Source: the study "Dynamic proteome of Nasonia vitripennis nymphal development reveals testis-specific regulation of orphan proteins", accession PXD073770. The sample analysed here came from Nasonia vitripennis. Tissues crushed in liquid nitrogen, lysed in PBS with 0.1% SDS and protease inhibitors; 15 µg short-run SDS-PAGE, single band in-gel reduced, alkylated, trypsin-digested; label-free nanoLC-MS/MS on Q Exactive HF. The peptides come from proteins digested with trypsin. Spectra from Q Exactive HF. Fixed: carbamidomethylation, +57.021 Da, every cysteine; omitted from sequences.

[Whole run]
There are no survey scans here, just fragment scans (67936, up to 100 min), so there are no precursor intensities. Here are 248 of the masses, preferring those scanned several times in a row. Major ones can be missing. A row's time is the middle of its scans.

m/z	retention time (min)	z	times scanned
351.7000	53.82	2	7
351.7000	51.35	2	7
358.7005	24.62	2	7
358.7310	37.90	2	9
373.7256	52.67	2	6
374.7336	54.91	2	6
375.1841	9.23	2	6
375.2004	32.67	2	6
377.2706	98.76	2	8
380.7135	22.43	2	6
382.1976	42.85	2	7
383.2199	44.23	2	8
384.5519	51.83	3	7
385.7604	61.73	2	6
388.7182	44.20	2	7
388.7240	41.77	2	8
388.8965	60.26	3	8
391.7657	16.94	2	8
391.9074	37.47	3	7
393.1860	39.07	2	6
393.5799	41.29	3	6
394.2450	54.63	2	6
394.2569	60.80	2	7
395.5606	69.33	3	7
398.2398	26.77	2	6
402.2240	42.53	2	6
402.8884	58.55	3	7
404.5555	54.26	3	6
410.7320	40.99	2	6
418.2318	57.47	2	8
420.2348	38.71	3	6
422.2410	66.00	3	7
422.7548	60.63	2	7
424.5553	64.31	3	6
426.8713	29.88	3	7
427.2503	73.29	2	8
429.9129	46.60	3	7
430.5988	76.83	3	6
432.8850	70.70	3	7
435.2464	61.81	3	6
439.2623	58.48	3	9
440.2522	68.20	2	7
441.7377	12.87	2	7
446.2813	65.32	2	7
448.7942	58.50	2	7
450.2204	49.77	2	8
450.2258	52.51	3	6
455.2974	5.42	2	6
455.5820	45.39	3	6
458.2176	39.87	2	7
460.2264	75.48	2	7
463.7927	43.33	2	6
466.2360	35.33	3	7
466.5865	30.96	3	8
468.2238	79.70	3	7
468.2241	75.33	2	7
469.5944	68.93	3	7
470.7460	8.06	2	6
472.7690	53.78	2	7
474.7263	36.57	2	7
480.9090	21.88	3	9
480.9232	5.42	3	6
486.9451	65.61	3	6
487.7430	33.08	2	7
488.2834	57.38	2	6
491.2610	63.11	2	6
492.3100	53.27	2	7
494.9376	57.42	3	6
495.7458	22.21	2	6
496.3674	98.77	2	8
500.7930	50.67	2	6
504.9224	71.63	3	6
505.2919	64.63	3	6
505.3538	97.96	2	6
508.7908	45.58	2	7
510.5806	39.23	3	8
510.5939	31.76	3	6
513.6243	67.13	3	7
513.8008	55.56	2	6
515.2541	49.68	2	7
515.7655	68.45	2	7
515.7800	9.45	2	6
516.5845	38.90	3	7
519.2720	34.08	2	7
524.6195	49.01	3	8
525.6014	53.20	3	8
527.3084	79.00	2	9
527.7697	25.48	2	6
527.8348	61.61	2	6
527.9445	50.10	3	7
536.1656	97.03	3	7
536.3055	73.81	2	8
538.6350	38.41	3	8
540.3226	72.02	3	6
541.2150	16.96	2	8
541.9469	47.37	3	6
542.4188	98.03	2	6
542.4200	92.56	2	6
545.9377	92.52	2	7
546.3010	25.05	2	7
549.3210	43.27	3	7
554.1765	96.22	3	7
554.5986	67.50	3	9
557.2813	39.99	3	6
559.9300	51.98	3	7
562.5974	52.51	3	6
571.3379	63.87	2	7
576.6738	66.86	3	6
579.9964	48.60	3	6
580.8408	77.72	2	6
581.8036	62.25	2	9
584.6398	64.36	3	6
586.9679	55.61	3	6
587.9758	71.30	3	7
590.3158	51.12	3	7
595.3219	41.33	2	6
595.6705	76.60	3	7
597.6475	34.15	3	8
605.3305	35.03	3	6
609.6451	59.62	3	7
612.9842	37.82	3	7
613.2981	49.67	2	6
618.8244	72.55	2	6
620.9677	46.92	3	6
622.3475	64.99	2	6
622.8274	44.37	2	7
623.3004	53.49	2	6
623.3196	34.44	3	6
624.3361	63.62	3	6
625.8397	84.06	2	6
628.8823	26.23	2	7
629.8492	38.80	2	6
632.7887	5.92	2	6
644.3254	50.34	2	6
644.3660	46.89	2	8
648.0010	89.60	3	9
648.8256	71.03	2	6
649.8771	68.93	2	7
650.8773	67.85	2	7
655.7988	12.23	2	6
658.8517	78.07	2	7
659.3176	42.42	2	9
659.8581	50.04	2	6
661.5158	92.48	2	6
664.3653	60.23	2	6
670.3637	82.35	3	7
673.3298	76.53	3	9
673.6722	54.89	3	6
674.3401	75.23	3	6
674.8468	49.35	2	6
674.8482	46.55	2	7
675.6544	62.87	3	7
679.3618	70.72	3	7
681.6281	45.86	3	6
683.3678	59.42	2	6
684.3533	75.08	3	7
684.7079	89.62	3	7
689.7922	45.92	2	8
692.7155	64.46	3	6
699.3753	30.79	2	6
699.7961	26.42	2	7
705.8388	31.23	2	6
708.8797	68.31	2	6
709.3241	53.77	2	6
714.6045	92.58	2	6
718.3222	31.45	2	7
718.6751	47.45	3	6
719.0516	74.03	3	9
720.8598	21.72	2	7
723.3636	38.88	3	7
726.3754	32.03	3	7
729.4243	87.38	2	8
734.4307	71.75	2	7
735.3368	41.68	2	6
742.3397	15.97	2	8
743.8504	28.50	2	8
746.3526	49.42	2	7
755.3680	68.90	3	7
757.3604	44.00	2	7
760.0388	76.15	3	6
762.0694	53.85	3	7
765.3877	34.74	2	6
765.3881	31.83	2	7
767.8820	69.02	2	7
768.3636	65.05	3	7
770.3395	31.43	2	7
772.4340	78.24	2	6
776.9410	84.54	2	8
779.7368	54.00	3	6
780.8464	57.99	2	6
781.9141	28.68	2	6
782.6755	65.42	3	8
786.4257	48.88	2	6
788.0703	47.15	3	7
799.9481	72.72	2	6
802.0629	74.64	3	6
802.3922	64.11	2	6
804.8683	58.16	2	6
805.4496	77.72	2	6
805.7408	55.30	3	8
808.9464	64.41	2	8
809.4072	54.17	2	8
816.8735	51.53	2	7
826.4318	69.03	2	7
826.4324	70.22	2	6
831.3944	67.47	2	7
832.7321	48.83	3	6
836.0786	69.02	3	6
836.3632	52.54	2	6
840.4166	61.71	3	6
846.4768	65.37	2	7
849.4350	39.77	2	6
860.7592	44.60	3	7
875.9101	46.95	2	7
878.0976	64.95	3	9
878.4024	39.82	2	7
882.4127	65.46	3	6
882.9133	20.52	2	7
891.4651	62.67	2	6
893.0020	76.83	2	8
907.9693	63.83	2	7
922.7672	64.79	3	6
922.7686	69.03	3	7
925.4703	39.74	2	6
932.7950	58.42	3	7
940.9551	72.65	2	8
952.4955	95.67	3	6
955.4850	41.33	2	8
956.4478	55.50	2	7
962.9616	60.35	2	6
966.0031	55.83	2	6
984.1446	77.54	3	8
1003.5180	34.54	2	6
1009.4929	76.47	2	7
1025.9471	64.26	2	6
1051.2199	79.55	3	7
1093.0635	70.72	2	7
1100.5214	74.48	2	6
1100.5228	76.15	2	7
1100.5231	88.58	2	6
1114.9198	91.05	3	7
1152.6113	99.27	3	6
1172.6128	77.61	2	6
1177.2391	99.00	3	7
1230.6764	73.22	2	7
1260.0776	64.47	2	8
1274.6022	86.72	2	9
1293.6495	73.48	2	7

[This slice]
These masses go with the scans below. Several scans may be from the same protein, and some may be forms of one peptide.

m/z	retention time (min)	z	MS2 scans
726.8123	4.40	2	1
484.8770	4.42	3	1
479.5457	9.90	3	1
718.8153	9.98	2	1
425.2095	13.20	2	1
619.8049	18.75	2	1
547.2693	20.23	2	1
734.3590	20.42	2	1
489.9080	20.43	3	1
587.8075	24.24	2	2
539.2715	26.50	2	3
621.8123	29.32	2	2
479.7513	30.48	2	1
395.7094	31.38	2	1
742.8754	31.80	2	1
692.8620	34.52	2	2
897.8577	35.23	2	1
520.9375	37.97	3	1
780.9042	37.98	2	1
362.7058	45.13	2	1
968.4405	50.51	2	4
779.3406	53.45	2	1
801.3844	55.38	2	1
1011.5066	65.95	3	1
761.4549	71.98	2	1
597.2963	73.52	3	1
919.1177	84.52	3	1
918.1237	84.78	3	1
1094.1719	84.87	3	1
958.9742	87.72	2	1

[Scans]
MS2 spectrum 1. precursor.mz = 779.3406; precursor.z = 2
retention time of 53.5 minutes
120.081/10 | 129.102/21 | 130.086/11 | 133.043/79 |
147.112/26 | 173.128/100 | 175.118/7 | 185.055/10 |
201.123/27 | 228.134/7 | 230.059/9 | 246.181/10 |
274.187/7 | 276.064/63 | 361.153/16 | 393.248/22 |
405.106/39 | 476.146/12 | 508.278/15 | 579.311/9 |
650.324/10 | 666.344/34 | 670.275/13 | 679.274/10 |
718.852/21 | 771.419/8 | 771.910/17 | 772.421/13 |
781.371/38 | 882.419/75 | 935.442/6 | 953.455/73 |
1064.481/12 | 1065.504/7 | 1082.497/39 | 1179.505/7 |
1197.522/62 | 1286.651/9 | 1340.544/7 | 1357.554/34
Marked peaks: 147.11 y1, 246.18 y2, 393.25 y3, 508.28 y4, 579.31 y5, 666.34 y6, 781.37 y7, 882.42 y8, 953.46 y9, 1082.50 y10, 1197.52 y11, 1357.55 y12, 679.27 y12++, 201.12 b2, 361.15 b3, 129.10 y1-H2O, 130.09 y1-NH3, 935.44 y9-H2O, 1064.48 y10-H2O, 1179.51 y11-H2O, 670.28 y12-H2O++, 173.13 a2, 276.06 int(CD), 405.11 int(CDE), 476.15 int(CDEA), 120.08 immonium F, 133.04 immonium C(cam)
Leading candidate: SLCDEATDSADFVK
Assignment confidence: 99%
From: Vinculin (A0A7M7QLC9)

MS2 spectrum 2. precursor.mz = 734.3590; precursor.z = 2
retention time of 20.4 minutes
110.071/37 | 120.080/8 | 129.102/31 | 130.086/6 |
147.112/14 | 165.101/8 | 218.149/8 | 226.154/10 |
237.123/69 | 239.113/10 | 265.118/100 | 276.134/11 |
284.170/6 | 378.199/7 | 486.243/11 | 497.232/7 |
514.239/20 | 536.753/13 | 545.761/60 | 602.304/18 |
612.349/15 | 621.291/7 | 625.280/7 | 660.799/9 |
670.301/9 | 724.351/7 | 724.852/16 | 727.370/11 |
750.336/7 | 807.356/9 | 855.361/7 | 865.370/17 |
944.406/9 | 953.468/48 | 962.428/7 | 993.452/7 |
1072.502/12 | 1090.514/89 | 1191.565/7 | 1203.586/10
Marked peaks: 147.11 y1, 284.17 y2, 621.29 y5, 750.34 y6, 865.37 y7, 993.45 y8, 497.23 y8++, 1090.51 y9, 545.76 y9++, 1203.59 y10, 602.30 y10++, 265.12 b2, 378.20 b3, 129.10 y1-H2O, 130.09 y1-NH3, 1072.50 y9-H2O, 536.75 y9-H2O++, 237.12 a2, 226.15 int(PK), 110.07 immonium H
Leading candidate: TYLPKDEYSSHK
Assignment confidence: 99%
From: Vinculin (A0A7M7QLC9)

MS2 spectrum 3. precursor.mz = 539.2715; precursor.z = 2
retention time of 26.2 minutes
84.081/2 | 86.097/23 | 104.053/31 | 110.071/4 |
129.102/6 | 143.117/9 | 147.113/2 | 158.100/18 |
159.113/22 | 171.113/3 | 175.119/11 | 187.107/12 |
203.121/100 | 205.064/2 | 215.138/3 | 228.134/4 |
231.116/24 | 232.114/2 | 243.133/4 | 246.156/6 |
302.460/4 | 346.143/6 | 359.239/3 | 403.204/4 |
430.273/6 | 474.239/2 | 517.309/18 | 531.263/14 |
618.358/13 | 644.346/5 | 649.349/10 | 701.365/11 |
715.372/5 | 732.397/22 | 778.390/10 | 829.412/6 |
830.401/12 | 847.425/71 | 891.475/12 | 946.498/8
Marked peaks: 175.12 y1, 246.16 y2, 359.24 y3, 430.27 y4, 517.31 y5, 618.36 y6, 732.40 y7, 847.43 y8, 946.50 y9, 231.12 b2, 346.14 b3, 715.37 y7-NH3, 829.41 y8-H2O, 830.40 y8-NH3, 203.12 a2, 86.10 immonium L/I, 104.05 immonium M
Leading candidate: MVDNTSAIAR
Assignment confidence: 99%
From: Vinculin (A0A7M7QLC9)
Probable co-eluting peptide: GIGM[Oxidation]GLGAGGNR [z=2] - 171.11 b2, 228.13 b3, 403.20 y4, 474.24 y5, 531.26 y6, 644.35 y7, 701.37 y8

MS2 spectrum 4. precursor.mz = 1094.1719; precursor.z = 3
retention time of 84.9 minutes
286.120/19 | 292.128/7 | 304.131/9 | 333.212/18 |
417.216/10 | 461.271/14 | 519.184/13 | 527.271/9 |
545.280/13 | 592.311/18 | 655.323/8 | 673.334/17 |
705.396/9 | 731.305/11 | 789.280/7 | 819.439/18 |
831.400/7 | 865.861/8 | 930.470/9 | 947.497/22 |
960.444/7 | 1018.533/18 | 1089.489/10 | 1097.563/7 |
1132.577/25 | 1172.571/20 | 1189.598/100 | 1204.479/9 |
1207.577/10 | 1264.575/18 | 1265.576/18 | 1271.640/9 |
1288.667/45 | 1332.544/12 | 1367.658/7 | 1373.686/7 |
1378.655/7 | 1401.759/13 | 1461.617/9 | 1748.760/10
Marked peaks: 333.21 y3, 461.27 y4, 592.31 y5, 705.40 y6, 819.44 y7, 947.50 y8, 1018.53 y9, 1132.58 y10, 1189.60 y11, 1288.67 y12, 1401.76 y13, 304.13 b3, 417.22 b4, 545.28 b6, 673.33 b7, 831.40 b9, 960.44 b10, 1089.49 b11, 1461.62 b14, 930.47 y8-NH3, 1172.57 y11-NH3, 1271.64 y12-NH3, 286.12 b3-H2O, 655.32 b7-H2O
Leading candidate: ATMLGAQGTEEDQEATDMLVGNAQNLMQSVK
Assignment confidence: 99%
From: Vinculin (A0A7M7QLC9)

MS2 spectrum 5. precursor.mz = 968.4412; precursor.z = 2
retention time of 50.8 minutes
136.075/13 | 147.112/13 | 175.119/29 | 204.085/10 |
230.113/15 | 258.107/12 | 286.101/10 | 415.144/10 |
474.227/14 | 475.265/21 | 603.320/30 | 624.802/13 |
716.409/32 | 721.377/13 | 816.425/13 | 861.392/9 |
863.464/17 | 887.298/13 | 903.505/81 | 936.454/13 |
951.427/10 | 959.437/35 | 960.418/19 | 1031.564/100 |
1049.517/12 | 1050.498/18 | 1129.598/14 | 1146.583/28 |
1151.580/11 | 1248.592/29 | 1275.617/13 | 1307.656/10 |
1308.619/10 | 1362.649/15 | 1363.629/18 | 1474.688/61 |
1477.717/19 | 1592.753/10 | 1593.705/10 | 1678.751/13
Marked peaks: 175.12 y1, 475.27 y4, 603.32 y5, 716.41 y6, 863.46 y7, 1031.56 y9, 1146.58 y10, 1275.62 y11, 1362.65 y12, 1678.75 y15, 258.11 b2, 887.30 b8-H2O, 230.11 a2, 959.44 precursor-H2O++
Leading candidate: QESDNSEDPAFIQSVNR
Assignment confidence: 99%
From: Vinculin (A0A7M7QLC9)

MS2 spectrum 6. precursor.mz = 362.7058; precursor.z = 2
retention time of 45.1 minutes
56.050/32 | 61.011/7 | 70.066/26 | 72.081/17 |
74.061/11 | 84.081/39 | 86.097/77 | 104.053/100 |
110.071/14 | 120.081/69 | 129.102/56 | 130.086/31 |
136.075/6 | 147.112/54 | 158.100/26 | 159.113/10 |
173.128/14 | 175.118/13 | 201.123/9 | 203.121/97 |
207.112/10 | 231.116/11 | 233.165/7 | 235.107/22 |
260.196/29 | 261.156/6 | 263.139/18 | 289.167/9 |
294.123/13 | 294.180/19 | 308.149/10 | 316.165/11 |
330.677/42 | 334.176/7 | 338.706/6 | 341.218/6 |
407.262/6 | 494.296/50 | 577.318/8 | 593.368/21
Marked peaks: none
Leading candidate: none found

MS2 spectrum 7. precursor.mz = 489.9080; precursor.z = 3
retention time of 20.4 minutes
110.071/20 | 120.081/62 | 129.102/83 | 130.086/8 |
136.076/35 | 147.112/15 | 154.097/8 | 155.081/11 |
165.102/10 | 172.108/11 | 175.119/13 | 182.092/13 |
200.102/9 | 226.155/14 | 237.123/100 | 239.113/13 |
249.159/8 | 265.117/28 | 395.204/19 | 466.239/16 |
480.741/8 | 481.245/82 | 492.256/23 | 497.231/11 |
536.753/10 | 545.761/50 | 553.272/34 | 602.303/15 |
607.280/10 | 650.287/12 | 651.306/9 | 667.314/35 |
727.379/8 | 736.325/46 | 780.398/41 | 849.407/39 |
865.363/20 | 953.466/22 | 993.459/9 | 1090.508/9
The same neutral mass as scan 2, in a different charge state and at about the same time. Recurring here: that scan's b2, y1, y7, y8, y8++, y9, y9++ and y10++.
Marked peaks: 147.11 y1, 865.36 y7, 993.46 y8, 497.23 y8++, 1090.51 y9, 545.76 y9++, 602.30 y10++, 265.12 b2, 129.10 y1-H2O, 130.09 y1-NH3, 536.75 y9-H2O++, 237.12 a2, 110.07 immonium H, 136.08 immonium Y
Leading candidate: TYLPKDEYSSHK
Assignment confidence: 90%
From: Vinculin (A0A7M7QLC9)
Probable co-eluting peptide: KLEDYGPR [z=2] - 175.12 y1, 492.26 y4, 607.28 y5, 736.33 y6, 849.41 y7

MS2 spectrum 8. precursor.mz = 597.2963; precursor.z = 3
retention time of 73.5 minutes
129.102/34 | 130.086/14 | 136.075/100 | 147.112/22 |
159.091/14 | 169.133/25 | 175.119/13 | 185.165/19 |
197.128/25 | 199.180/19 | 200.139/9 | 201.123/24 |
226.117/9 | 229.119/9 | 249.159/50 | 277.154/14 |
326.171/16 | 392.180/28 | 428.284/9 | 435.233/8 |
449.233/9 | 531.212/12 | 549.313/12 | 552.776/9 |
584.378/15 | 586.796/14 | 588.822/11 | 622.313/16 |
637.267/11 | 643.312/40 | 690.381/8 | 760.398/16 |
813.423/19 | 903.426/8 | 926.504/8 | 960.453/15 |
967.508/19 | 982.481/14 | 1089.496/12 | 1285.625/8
Marked peaks: none
Leading candidate: no peptide assigned

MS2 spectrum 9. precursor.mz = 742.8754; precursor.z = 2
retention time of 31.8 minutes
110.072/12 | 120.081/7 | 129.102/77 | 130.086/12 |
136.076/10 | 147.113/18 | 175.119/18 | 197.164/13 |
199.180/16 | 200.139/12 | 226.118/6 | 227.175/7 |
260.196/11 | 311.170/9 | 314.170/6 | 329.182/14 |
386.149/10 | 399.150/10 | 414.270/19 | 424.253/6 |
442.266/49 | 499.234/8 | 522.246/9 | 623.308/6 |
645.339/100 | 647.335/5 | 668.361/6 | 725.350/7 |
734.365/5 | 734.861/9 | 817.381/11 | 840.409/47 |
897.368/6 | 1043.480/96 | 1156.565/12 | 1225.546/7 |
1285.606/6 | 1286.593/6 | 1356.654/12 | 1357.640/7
Marked peaks: 147.11 y1, 260.20 y2, 645.34 y5, 817.38 y7, 1043.48 y9, 522.25 y9++, 1156.57 y10, 1285.61 y11, 1356.65 y12, 200.14 b2, 329.18 b3, 442.27 b4, 668.36 b6, 840.41 b8, 1225.55 b11, 129.10 y1-H2O, 130.09 y1-NH3, 311.17 b3-H2O, 424.25 b4-H2O, 414.27 a4, 734.37 precursor-NH3++, 314.17 int(AEL), 386.15 int(PCQ), 399.15 int(PEGD), 499.23 int(PCQL), 734.86 precursor-NH3++ iso1
Leading candidate: KAELPEGDPCQLK
Assignment confidence: 99%
From: SPARC/Testican calcium-binding domain-containing protein (100120743, A0A7M7QVK5)

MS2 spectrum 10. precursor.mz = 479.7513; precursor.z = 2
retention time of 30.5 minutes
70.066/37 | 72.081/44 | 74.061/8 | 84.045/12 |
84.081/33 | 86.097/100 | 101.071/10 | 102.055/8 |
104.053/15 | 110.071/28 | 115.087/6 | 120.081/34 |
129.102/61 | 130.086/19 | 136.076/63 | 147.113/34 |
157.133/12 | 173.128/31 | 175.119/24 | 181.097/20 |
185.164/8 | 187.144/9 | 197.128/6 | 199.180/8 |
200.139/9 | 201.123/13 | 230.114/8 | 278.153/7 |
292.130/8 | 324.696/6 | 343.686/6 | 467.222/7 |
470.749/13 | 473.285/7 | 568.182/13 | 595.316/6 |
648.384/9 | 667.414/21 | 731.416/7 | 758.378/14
Marked peaks: 175.12 y1, 758.38 y7, 201.12 b2, 173.13 a2, 470.75 precursor-H2O++, 70.07 immonium P, 86.10 immonium L/I
Leading candidate: SLSGDLNPR
Assignment confidence: 45%
From: 1-phosphatidylinositol 4-kinase (A0A7M7LNW3), if the peptide is right

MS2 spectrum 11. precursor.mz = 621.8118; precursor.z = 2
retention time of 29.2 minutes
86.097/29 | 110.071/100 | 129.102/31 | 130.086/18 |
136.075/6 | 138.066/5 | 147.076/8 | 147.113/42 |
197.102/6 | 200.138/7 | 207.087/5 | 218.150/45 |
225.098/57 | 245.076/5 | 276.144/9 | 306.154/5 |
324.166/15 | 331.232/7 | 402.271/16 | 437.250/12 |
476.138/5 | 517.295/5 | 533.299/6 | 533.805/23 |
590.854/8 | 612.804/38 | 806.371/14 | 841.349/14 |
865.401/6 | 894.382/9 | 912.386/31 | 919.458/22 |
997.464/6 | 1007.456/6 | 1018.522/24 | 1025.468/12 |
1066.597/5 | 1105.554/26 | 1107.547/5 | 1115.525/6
Marked peaks: 147.11 y1, 218.15 y2, 331.23 y3, 402.27 y4, 517.30 y5, 806.37 y7, 919.46 y8, 1018.52 y9, 1105.55 y10, 225.10 b2, 324.17 b3, 437.25 b4, 841.35 b7, 912.39 b8, 1025.47 b9, 129.10 y1-H2O, 130.09 y1-NH3, 200.14 y2-H2O, 207.09 b2-H2O, 306.15 b3-H2O, 894.38 b8-H2O, 1007.46 b9-H2O, 197.10 a2, 612.80 precursor-H2O++, 245.08 int(ED), 86.10 immonium L/I, 110.07 immonium H
Leading candidate: HSVLCEDAIAK
Assignment confidence: 99%
From: Vinculin (A0A7M7QLC9)

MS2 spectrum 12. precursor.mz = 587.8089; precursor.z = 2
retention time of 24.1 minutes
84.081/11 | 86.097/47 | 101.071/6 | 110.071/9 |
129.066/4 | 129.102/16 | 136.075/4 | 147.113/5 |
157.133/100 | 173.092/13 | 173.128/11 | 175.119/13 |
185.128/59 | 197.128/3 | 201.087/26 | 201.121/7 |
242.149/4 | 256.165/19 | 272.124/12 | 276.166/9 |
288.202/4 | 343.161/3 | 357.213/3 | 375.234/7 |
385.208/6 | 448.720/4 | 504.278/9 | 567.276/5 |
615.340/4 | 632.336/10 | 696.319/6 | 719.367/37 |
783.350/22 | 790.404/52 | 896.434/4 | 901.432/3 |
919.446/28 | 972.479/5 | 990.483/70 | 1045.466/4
Marked peaks: 175.12 y1, 276.17 y2, 375.23 y3, 504.28 y4, 632.34 y5, 719.37 y6, 790.40 y7, 919.45 y8, 990.48 y9, 185.13 b2, 256.17 b3, 385.21 b4, 901.43 y8-H2O, 972.48 y9-H2O, 783.35 b8-NH3, 157.13 a2, 357.21 a4, 173.09 int(AE-CO), 173.13 int(VT-CO), 201.09 int(AE), 201.12 int(VT), 272.12 int(AEA), 86.10 immonium L/I, 101.07 immonium Q
Leading candidate: AIAEASQEVTR
Assignment confidence: 99%
From: Vinculin (A0A7M7QLC9)

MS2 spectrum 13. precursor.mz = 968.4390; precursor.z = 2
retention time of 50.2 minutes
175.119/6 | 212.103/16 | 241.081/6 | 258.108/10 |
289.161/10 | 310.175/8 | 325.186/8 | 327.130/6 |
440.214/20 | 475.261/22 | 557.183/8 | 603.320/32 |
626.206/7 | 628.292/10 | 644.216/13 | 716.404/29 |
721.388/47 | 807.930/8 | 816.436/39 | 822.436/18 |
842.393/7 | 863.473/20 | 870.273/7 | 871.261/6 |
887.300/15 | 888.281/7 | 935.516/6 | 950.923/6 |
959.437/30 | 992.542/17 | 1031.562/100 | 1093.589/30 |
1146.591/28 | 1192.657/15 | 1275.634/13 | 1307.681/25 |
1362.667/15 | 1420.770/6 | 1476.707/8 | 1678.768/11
The same precursor as scan 5. The peaks in common include scan 5's y5, y6, y7, y9, y10, y11, y12 and y15.
Marked peaks: 175.12 y1, 289.16 y2, 475.26 y4, 603.32 y5, 716.40 y6, 863.47 y7, 1031.56 y9, 1146.59 y10, 1275.63 y11, 1362.67 y12, 1476.71 y13, 1678.77 y15, 258.11 b2, 241.08 b2-NH3, 327.13 b3-H2O, 557.18 b5-NH3, 644.22 b6-NH3, 887.30 b8-H2O, 888.28 b8-NH3, 959.44 precursor-H2O++
Leading candidate: QESDNSEDPAFIQSVNR
Assignment confidence: 99%
From: Vinculin (A0A7M7QLC9)
Probable co-eluting peptide: STDPNLDVTGLTPGKEYK [z=2] - 310.18 y2, 628.29 b6, 721.39 y6, 822.44 y7, 842.39 b8, 935.52 y8, 992.54 y9, 1093.59 y10, 1192.66 y11, 1307.68 y12, 1420.77 y13

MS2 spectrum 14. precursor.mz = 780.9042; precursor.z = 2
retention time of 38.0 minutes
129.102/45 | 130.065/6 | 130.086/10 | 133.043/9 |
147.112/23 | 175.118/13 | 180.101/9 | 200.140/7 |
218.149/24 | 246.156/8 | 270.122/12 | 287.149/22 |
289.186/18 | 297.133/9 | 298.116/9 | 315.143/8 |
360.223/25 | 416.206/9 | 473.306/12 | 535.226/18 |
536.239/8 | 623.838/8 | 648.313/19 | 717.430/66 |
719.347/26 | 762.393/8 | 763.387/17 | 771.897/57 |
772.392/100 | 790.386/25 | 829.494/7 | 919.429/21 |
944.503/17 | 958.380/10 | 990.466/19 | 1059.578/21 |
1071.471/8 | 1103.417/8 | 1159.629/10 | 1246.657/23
Marked peaks: 147.11 y1, 218.15 y2, 289.19 y3, 360.22 y4, 473.31 y5, 944.50 y9, 1159.63 y11, 1246.66 y12, 623.84 y12++, 315.14 b2, 129.10 y1-H2O, 130.09 y1-NH3, 200.14 y2-H2O, 297.13 b2-H2O, 298.12 b2-NH3, 958.38 b8-NH3, 1071.47 b9-NH3, 536.24 b9-NH3++, 287.15 a2, 771.90 precursor-H2O++, 772.39 precursor-NH3++
Leading candidate: QWSSKDNEIIAAAK
Assignment confidence: 99%
From: Vinculin (A0A7M7QLC9)
Probable co-eluting peptide: VCRPACDEDSCAEAAICEAR [z=3] - 175.12 y1, 246.16 y2, 416.21 b3, 535.23 y4, 648.31 y5, 719.35 y6, 790.39 y7, 919.43 y8, 990.47 y9, 1103.42 b9

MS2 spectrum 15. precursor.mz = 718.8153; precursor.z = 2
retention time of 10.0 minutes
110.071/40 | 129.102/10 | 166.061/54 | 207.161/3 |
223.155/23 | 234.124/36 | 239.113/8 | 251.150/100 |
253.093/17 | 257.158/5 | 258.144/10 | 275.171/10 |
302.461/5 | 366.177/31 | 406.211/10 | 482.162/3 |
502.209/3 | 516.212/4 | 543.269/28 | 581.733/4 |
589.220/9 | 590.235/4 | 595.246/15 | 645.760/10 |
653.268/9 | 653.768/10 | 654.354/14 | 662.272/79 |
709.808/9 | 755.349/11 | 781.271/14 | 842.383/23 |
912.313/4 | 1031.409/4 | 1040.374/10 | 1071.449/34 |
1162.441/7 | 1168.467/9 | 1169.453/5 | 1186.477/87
Marked peaks: 275.17 y2, 406.21 y3, 543.27 y4, 755.35 y6, 842.38 y7, 1071.45 y10, 1186.48 y11, 662.27 y12++, 251.15 b2, 366.18 b3, 595.25 b6, 1031.41 b10, 516.21 b10++, 581.73 b11++, 645.76 b12++, 129.10 y1-H2O, 257.16 y2-H2O, 258.14 y2-NH3, 1168.47 y11-H2O, 1169.45 y11-NH3, 653.27 y12-H2O++, 223.16 a2, 709.81 precursor-H2O++, 253.09 int(HD), 110.07 immonium H, 653.77 y12-H2O++ iso1
Leading candidate: IHDGGDSPDHMQK
Assignment confidence: 99%
From: Vinculin (A0A7M7QLC9)

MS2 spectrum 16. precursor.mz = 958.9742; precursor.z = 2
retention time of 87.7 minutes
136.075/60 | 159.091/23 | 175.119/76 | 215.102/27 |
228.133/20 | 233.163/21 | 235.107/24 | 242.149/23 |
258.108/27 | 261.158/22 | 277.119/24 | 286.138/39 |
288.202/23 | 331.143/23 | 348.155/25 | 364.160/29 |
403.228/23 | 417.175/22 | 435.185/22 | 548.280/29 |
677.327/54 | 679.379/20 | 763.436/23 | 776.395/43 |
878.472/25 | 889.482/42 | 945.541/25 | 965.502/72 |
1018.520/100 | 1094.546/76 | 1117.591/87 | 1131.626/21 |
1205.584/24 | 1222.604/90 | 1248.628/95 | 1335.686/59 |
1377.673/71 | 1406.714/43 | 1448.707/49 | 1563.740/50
Marked peaks: 175.12 y1, 403.23 y3, 679.38 y5, 878.47 y7, 965.50 y8, 1094.55 y9, 1222.60 y10, 1335.69 y11, 1406.71 y12, 235.11 b2, 1205.58 y10-NH3, 677.33 b6-H2O, 242.15 int(LQ), 258.11 int(QE), 277.12 int(FE), 348.16 int(FEA), 435.19 int(SFEA), 136.08 immonium Y
Leading candidate: FSFEALQESAQYLLDR
Assignment confidence: 99%
From: Purine nucleoside phosphorylase (100121298, A0A7M7G6W3)

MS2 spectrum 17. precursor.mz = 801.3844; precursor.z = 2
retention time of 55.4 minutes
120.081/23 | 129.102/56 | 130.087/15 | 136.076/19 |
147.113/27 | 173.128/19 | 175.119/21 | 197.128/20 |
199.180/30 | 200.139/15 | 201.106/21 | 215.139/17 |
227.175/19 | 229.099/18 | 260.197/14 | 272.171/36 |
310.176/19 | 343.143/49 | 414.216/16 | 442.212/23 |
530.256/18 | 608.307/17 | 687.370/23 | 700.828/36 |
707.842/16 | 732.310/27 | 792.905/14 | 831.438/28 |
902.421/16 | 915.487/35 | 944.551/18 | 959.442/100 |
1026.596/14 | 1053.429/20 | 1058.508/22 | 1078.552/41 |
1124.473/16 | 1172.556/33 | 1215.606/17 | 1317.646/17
Marked peaks: 175.12 y1, 272.17 y2, 530.26 y4, 732.31 y6, 902.42 y8, 959.44 y9, 1058.51 y10, 1172.56 y11, 700.83 y13++, 173.13 a2, 343.14 int(PMN), 442.21 int(PMNV)
Leading candidate: SLPMNVGAVSDEEPR selected as M+1
Assignment confidence: 99%
From: 1-phosphatidylinositol 4-kinase (A0A7M7LNW3)

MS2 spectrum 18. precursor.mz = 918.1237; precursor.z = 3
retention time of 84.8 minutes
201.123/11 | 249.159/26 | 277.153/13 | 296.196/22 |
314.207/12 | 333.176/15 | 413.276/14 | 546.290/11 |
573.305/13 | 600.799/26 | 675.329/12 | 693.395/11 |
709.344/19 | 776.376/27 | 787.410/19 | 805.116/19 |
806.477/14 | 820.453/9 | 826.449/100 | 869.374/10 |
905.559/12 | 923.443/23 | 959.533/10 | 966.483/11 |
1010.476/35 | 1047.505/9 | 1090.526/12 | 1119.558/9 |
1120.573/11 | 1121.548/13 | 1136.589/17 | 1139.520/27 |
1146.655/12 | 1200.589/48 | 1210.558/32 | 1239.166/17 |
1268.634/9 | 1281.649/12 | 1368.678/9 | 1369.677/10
Marked peaks: 333.18 y3, 546.29 y5, 675.33 y6, 776.38 y7, 923.44 y8, 1010.48 y9, 1139.52 y10, 1210.56 y11, 201.12 b2, 314.21 b3, 413.28 b4, 573.31 b5, 1281.65 b12, 296.20 b3-H2O
Leading candidate: VTIVCPGPIQTDFLAESFTENVGEK selected as M+1
Assignment confidence: 95%
From: Ketoreductase domain-containing protein (100119786, A0A7M7G4X4)

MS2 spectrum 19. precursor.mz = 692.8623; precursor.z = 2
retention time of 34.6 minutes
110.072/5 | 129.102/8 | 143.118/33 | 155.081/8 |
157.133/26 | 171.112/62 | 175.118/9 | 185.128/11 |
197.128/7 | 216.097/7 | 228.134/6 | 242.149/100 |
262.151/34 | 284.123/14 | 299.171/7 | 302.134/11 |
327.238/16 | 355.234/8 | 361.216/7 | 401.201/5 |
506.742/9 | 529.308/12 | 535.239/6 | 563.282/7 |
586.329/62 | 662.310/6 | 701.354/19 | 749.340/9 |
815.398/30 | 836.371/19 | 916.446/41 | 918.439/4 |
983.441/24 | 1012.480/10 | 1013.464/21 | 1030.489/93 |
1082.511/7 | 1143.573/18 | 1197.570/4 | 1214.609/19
Marked peaks: 175.12 y1, 262.15 y2, 361.22 y3, 529.31 y5, 586.33 y6, 701.35 y7, 815.40 y8, 916.45 y9, 1030.49 y10, 1143.57 y11, 1214.61 y12, 171.11 b2, 242.15 b3, 355.23 b4, 1012.48 y10-H2O, 1013.46 y10-NH3, 506.74 y10-H2O++, 563.28 y11-H2O++, 143.12 a2, 327.24 a4, 155.08 int(GP), 157.13 int(AI-CO), 185.13 int(AI), 216.10 int(NT), 228.13 int(IN), 299.17 int(AIN)
Leading candidate: AVAINTNDGPAVSR
Assignment confidence: 99%
From: Vinculin (A0A7M7QLC9)
Probable co-eluting peptide: ATEVFSSATEEGR [z=2] - 302.13 b3, 401.20 b4, 662.31 y6, 749.34 y7, 836.37 y8, 983.44 y9, 1082.51 y10

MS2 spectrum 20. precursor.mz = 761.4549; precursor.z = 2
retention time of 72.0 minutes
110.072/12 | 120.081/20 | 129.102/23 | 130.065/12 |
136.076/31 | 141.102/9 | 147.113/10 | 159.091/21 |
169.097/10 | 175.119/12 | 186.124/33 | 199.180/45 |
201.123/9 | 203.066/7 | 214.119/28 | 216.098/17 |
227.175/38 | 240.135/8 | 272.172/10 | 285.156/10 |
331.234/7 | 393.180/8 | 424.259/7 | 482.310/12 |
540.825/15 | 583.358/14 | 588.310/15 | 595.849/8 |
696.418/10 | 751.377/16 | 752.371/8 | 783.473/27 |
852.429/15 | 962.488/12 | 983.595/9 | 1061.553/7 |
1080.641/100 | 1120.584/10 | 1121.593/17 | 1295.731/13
Marked peaks: 175.12 y1, 272.17 y2, 482.31 y4, 583.36 y5, 783.47 y7, 983.60 y9, 1080.64 y10, 540.83 y10++, 1295.73 y12, 227.18 b2, 595.85 y11-H2O++, 424.26 b4-H2O, 199.18 a2, 201.12 int(LS), 216.10 int(SQ)
Leading candidate: LLSQPSISITPLPR
Assignment confidence: 99%
From: MOG interacting and ectopic P-granules protein 1 (A0A7M7H6R2)

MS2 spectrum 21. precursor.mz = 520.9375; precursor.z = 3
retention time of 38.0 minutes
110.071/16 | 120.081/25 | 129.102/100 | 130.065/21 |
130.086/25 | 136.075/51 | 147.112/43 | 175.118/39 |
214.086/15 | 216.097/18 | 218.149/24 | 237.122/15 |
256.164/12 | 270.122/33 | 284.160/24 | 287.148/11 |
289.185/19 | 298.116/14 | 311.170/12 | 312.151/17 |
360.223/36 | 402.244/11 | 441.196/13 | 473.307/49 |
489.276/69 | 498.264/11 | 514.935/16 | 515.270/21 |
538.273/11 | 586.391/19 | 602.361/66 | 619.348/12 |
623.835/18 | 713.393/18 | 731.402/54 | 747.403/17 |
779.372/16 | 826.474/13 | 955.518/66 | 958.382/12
Same neutral mass as scan 14, at another charge and at about the same time. Recurring here: that scan's y1, y2, y3, y4, y5 and y12++.
Marked peaks: 147.11 y1, 218.15 y2, 289.19 y3, 360.22 y4, 473.31 y5, 586.39 y6, 623.84 y12++, 129.10 y1-H2O, 130.09 y1-NH3, 298.12 b2-NH3, 958.38 b8-NH3, 287.15 a2, 514.94 precursor-H2O+++, 256.16 int(IAA), 515.27 precursor-H2O+++ iso1
Leading candidate: QWSSKDNEIIAAAK
Assignment confidence: 99%
From: Vinculin (A0A7M7QLC9)

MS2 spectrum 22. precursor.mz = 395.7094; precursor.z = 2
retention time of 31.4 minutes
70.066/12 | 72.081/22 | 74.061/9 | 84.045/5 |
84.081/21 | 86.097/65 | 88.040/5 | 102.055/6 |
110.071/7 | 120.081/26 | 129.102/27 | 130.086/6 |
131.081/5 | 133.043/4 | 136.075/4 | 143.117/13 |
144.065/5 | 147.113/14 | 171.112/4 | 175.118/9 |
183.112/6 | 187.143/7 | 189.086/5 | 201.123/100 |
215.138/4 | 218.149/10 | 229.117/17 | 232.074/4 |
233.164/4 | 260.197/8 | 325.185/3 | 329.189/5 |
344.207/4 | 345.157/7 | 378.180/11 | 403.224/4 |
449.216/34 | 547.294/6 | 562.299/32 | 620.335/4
Marked peaks: 147.11 y1, 218.15 y2, 378.18 y3, 449.22 y4, 562.30 y5, 229.12 b2, 129.10 y1-H2O, 130.09 y1-NH3, 88.04 a1, 201.12 a2, 232.07 int(AC), 345.16 int(IAC), 84.08 immonium K-NH3, 86.10 immonium L/I, 133.04 immonium C(cam)
Leading candidate: DLIACAK
Assignment confidence: 99%
From: Vinculin (A0A7M7QLC9)

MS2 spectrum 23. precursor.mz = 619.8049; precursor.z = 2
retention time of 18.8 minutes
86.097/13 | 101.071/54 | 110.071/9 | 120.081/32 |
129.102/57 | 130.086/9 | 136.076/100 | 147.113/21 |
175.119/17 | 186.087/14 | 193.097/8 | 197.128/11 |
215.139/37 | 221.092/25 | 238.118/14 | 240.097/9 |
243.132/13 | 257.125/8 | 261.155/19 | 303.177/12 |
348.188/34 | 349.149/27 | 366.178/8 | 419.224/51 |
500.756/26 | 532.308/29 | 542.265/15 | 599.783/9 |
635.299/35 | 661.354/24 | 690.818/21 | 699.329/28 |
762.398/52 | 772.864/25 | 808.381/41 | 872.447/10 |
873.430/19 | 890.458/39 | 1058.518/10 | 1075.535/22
Marked peaks: 147.11 y1, 261.16 y2, 348.19 y3, 419.22 y4, 532.31 y5, 661.35 y6, 762.40 y7, 890.46 y8, 1075.54 y10, 221.09 b2, 349.15 b3, 129.10 y1-H2O, 130.09 y1-NH3, 872.45 y8-H2O, 873.43 y8-NH3, 500.76 y9-H2O++, 1058.52 y10-NH3, 193.10 a2, 186.09 int(GQ), 215.14 int(EI-CO), 243.13 int(EI), 257.13 int(QQ), 86.10 immonium L/I, 101.07 immonium Q, 136.08 immonium Y
Leading candidate: YGQQTEIASNK
Assignment confidence: 99%
From: Ketoreductase domain-containing protein (100119786, A0A7M7G4X4)

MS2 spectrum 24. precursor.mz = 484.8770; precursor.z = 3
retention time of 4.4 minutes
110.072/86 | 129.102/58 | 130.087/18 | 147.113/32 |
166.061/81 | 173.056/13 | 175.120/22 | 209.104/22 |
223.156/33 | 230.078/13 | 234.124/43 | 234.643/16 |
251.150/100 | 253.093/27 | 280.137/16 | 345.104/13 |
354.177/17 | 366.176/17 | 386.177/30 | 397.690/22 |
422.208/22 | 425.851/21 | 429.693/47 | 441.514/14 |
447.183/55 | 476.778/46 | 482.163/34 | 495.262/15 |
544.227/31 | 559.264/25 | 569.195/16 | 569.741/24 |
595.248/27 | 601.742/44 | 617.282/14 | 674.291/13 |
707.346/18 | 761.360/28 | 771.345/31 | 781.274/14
Compared with scan 15, this peptide measures about 15.99 Da heavier. Shared peaks include that scan's b2, b3 and b6. Shifted by that mass: scan 15's y3 to 422.21, y4 to 559.26, y6 to 771.35.
Marked peaks: 147.11 y1, 422.21 y3, 559.26 y4, 280.14 y4++, 674.29 y5, 771.35 y6, 386.18 y6++, 429.69 y7++, 544.23 y10++, 601.74 y11++, 447.18 y12+++, 251.15 b2, 366.18 b3, 595.25 b6, 129.10 y1-H2O, 130.09 y1-NH3, 707.35 y6-CH4SO, 354.18 y6-CH4SO++, 397.69 y7-CH4SO++, 569.74 y11-CH4SO++, 223.16 a2, 173.06 int(DG), 230.08 int(DGG), 253.09 int(HD), 345.10 int(DGGD), 110.07 immonium H
Leading candidate: IHDGGDSPDHM[Oxidation]QK
Assignment confidence: 99%
From: Vinculin (A0A7M7QLC9)

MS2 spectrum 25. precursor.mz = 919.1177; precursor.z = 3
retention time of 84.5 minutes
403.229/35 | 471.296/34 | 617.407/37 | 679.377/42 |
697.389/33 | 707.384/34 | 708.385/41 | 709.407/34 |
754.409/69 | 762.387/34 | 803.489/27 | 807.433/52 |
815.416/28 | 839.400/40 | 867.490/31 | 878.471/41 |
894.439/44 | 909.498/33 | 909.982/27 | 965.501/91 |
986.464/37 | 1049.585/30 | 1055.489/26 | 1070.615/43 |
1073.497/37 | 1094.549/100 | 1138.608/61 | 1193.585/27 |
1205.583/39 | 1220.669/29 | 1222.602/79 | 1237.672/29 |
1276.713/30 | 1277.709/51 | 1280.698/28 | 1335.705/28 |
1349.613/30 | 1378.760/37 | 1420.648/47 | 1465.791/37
Compared with scan 16, this peptide measures about 838.40 Da heavier. Recurring here: that scan's y3, y5, y7, y8, y9 and y10. Moved by the same mass: that scan's b2 to 1073.50 (b10 here).
Marked peaks: 403.23 y3, 679.38 y5, 807.43 y6, 878.47 y7, 965.50 y8, 1094.55 y9, 1222.60 y10, 839.40 b8, 986.46 b9, 1073.50 b10, 1349.61 b12, 1420.65 b13, 1205.58 y10-NH3, 1055.49 b10-H2O
Leading candidate: HTGTVQSQFSFEALQESAQYLLDR
Assignment confidence: 99%
From: Purine nucleoside phosphorylase (100121298, A0A7M7G6W3)

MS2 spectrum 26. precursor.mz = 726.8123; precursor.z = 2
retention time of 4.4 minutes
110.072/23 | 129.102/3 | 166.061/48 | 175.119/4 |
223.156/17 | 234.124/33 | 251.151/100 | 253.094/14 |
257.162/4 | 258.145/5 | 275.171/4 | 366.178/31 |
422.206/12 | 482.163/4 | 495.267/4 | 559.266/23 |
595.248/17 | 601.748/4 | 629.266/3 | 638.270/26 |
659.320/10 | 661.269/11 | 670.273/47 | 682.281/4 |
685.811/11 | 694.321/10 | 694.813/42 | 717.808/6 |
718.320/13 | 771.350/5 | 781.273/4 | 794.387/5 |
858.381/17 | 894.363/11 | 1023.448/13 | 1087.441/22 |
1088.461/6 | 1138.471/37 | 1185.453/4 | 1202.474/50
Same neutral mass as scan 24, at another charge and at about the same time. Recurring here: scan 24's b2, b3, b6, y3, y4, y6 and y11++.
Marked peaks: 275.17 y2, 422.21 y3, 559.27 y4, 771.35 y6, 858.38 y7, 1087.44 y10, 1202.47 y11, 601.75 y11++, 670.27 y12++, 251.15 b2, 366.18 b3, 595.25 b6, 682.28 b7, 894.36 b9, 129.10 y1-H2O, 257.16 y2-H2O, 258.15 y2-NH3, 495.27 y4-CH4SO, 794.39 y7-CH4SO, 1023.45 y10-CH4SO, 1138.47 y11-CH4SO, 1185.45 y11-NH3, 638.27 y12-CH4SO++, 661.27 y12-H2O++, 223.16 a2, 694.81 precursor-CH4SO++, 717.81 precursor-H2O++, 253.09 int(HD), 110.07 immonium H
Leading candidate: IHDGGDSPDHM[Oxidation]QK
Assignment confidence: 99%
From: Vinculin (A0A7M7QLC9)

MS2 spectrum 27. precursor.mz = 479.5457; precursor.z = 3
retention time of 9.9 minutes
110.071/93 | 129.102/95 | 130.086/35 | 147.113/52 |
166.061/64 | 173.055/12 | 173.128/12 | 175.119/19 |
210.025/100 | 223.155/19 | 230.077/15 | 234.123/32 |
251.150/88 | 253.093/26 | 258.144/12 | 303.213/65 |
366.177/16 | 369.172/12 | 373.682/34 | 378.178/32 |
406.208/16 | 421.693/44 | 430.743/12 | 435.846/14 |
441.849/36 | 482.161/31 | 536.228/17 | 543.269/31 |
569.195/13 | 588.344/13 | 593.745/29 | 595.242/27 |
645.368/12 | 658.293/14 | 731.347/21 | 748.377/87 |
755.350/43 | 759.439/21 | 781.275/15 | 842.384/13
The same neutral mass as scan 15, in a different charge state and at about the same time. Recurring here: scan 15's b2, b3, b6, y3, y4, y6 and y7.
Marked peaks: 147.11 y1, 406.21 y3, 543.27 y4, 658.29 y5, 755.35 y6, 378.18 y6++, 842.38 y7, 421.69 y7++, 536.23 y10++, 593.75 y11++, 441.85 y12+++, 251.15 b2, 366.18 b3, 595.24 b6, 129.10 y1-H2O, 130.09 y1-NH3, 258.14 y2-NH3, 369.17 y6-H2O++, 223.16 a2, 173.06 int(DG), 230.08 int(DGG), 253.09 int(HD), 110.07 immonium H
Leading candidate: IHDGGDSPDHMQK
Assignment confidence: 99%
From: Vinculin (A0A7M7QLC9)

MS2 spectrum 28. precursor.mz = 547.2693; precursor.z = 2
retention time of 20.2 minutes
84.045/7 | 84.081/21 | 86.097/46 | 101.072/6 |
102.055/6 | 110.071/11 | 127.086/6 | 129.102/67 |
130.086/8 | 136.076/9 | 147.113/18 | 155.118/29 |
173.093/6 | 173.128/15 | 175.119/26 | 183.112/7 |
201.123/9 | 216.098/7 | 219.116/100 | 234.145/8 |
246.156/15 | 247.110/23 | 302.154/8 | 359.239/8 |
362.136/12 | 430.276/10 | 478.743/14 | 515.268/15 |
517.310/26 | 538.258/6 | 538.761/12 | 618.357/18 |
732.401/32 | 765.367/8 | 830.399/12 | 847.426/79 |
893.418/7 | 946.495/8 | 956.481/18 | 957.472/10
Relative to scan 3, this peptide measures about 16.00 Da heavier. The peaks in common include scan 3's y2, y3, y4, y5, y6, y7, y8 and y9. Moved by the same mass: scan 3's b2 to 247.11, b3 to 362.14.
Marked peaks: 175.12 y1, 246.16 y2, 359.24 y3, 430.28 y4, 517.31 y5, 618.36 y6, 732.40 y7, 847.43 y8, 946.50 y9, 247.11 b2, 362.14 b3, 830.40 y8-NH3, 183.11 b2-CH4SO, 219.12 a2, 515.27 precursor-CH4SO++, 538.26 precursor-H2O++, 216.10 int(NT), 86.10 immonium L/I
Leading candidate: M[Oxidation]VDNTSAIAR
Assignment confidence: 99%
From: Vinculin (A0A7M7QLC9)

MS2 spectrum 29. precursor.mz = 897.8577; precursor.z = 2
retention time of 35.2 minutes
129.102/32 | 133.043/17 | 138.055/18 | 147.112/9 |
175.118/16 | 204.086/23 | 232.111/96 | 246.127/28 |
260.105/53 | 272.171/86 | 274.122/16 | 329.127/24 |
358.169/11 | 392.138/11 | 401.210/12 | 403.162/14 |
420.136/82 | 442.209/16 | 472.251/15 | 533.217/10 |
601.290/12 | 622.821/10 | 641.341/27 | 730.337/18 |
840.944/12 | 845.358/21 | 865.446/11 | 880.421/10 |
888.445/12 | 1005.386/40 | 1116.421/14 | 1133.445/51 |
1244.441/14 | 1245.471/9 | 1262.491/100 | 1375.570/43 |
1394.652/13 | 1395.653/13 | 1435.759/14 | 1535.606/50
Marked peaks: 175.12 y1, 272.17 y2, 401.21 y3, 472.25 y4, 601.29 y5, 730.34 y6, 845.36 y7, 1005.39 y8, 1133.45 y9, 1262.49 y10, 1375.57 y11, 1535.61 y12, 260.11 b2, 420.14 b3, 533.22 b4, 1116.42 y9-NH3, 1245.47 y10-NH3, 133.04 a1, 232.11 a2, 392.14 a3, 246.13 int(CI-CO), 274.12 int(CI), 403.16 int(CIE)
Leading candidate: CVCIEQCDEEAEPR
Assignment confidence: 99%
From: SPARC/Testican calcium-binding domain-containing protein (100120743, A0A7M7QVK5)

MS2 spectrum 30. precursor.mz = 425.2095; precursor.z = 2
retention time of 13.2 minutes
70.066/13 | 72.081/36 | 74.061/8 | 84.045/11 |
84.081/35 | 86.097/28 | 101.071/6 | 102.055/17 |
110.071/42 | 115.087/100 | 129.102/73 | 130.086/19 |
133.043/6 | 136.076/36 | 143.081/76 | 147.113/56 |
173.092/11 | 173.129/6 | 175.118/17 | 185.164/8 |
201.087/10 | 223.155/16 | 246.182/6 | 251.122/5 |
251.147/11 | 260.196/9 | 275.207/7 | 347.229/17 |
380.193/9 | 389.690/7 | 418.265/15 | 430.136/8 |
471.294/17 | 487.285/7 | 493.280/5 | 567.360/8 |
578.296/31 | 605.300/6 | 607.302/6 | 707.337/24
Marked peaks: 147.11 y1, 260.20 y2, 347.23 y3, 418.27 y4, 578.30 y5, 707.34 y6, 389.69 y7++, 143.08 b2, 129.10 y1-H2O, 130.09 y1-NH3, 115.09 a2, 173.09 int(AE-CO), 201.09 int(AE), 84.05 immonium E-H2O, 84.08 immonium K-NH3, 86.10 immonium L/I, 102.06 immonium E, 133.04 immonium C(cam)
Leading candidate: AAECASIK
Assignment confidence: 99%
From: Vinculin (A0A7M7QLC9)

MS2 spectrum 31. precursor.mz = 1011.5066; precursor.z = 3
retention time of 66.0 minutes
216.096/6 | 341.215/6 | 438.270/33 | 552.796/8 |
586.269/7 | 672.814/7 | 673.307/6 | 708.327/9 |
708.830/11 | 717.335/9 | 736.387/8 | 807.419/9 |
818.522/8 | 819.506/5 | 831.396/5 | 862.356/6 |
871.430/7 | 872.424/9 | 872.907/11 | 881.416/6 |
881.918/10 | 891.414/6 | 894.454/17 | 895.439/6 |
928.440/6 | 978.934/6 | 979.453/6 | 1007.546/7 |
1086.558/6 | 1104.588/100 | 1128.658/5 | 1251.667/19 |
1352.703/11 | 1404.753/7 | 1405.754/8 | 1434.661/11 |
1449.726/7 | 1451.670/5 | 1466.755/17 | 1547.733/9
Marked peaks: 736.39 y7, 807.42 y8, 894.45 y9, 1007.55 y10, 1104.59 y11, 552.80 y11++, 1251.67 y12, 1352.70 y13, 1466.76 y14, 1451.67 b15, 1086.56 y11-H2O, 1449.73 y14-NH3, 871.43 b8-NH3, 928.44 b9-NH3, 1434.66 b15-NH3, 717.34 b15-H2O++, 1547.73 b16-NH3, 831.40 b17-NH3++, 881.42 b18-H2O++, 881.92 b18-NH3++, 216.10 int(NT)
Leading candidate: QPPIHDSLGSSSSSAINTFPLSASSNTLSK selected as M+2
Assignment confidence: 90%
From: 1-phosphatidylinositol 4-kinase (A0A7M7LNW3)

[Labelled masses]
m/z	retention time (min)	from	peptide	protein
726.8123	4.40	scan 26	IHDGGDSPDHM[Oxidation]QK	Vinculin (A0A7M7QLC9)
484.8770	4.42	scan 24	IHDGGDSPDHM[Oxidation]QK	Vinculin (A0A7M7QLC9)
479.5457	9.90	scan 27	IHDGGDSPDHMQK	Vinculin (A0A7M7QLC9)
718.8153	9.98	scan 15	IHDGGDSPDHMQK	Vinculin (A0A7M7QLC9)
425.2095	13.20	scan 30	AAECASIK	Vinculin (A0A7M7QLC9)
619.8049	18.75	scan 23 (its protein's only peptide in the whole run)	YGQQTEIASNK	Ketoreductase domain-containing protein (A0A7M7G4X4) (rests on one peptide)
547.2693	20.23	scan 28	M[Oxidation]VDNTSAIAR	Vinculin (A0A7M7QLC9)
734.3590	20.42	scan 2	TYLPKDEYSSHK	Vinculin (A0A7M7QLC9)
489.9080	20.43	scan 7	TYLPKDEYSSHK	Vinculin (A0A7M7QLC9)
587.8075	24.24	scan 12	AIAEASQEVTR	Vinculin (A0A7M7QLC9)
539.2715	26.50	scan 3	MVDNTSAIAR	Vinculin (A0A7M7QLC9)
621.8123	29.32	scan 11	HSVLCEDAIAK	Vinculin (A0A7M7QLC9)
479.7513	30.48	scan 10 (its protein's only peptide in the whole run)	SLSGDLNPR (only a guess)	1-phosphatidylinositol 4-kinase (A0A7M7LNW3), if the peptide is right (rests on one peptide)
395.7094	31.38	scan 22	DLIACAK	Vinculin (A0A7M7QLC9)
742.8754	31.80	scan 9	KAELPEGDPCQLK	SPARC/Testican calcium-binding domain-containing protein (A0A7M7QVK5)
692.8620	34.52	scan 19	AVAINTNDGPAVSR	Vinculin (A0A7M7QLC9)
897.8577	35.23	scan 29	CVCIEQCDEEAEPR	SPARC/Testican calcium-binding domain-containing protein (A0A7M7QVK5)
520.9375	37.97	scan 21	QWSSKDNEIIAAAK	Vinculin (A0A7M7QLC9)
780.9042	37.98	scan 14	QWSSKDNEIIAAAK	Vinculin (A0A7M7QLC9)
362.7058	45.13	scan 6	unassigned	-
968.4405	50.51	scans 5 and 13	QESDNSEDPAFIQSVNR	Vinculin (A0A7M7QLC9)
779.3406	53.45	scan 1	SLCDEATDSADFVK	Vinculin (A0A7M7QLC9)
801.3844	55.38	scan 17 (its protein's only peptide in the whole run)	SLPMNVGAVSDEEPR selected as M+1	1-phosphatidylinositol 4-kinase (A0A7M7LNW3) (rests on one peptide)
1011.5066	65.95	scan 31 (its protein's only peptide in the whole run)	QPPIHDSLGSSSSSAINTFPLSASSNTLSK selected as M+2	1-phosphatidylinositol 4-kinase (A0A7M7LNW3) (rests on one peptide)
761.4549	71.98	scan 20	LLSQPSISITPLPR	MOG interacting and ectopic P-granules protein 1 (A0A7M7H6R2)
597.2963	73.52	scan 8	unassigned	-
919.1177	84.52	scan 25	HTGTVQSQFSFEALQESAQYLLDR	Purine nucleoside phosphorylase (A0A7M7G6W3)
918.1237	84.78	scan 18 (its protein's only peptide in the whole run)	VTIVCPGPIQTDFLAESFTENVGEK selected as M+1	Ketoreductase domain-containing protein (A0A7M7G4X4) (rests on one peptide)
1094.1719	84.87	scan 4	ATMLGAQGTEEDQEATDMLVGNAQNLMQSVK	Vinculin (A0A7M7QLC9)
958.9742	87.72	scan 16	FSFEALQESAQYLLDR	Purine nucleoside phosphorylase (A0A7M7G6W3)

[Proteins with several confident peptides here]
- Scans 1, 2, 3, 4, 5, 7, 11, 12, 13, 14, 15, 19, 21, 22, 24, 26, 27, 28 and 30: 12 peptides of Vinculin (A0A7M7QLC9). These scans cover residues 605-618, 627-637, 643-652, 663-679, 697-710, 751-775, 834-847, 869-886, 926-956 and 961-968 of its 988 residues.
- Scans 9 and 29: 2 peptides of SPARC/Testican calcium-binding domain-containing protein (100120743, A0A7M7QVK5). These scans cover residues 66-78 and 96-109 of its 297 residues.
- Scans 16 and 25: 2 peptides of Purine nucleoside phosphorylase (100121298, A0A7M7G6W3). These scans cover residues 29-52 of its 323 residues.
- Scans 17 and 31: 2 peptides of 1-phosphatidylinositol 4-kinase (A0A7M7LNW3). These scans cover residues 1313-1327 and 1424-1453 of its 2079 residues. Scan 10 may belong here too.
- Scans 18 and 23: 2 peptides of Ketoreductase domain-containing protein (100119786, A0A7M7G4X4). These scans cover residues 227-262 of its 330 residues.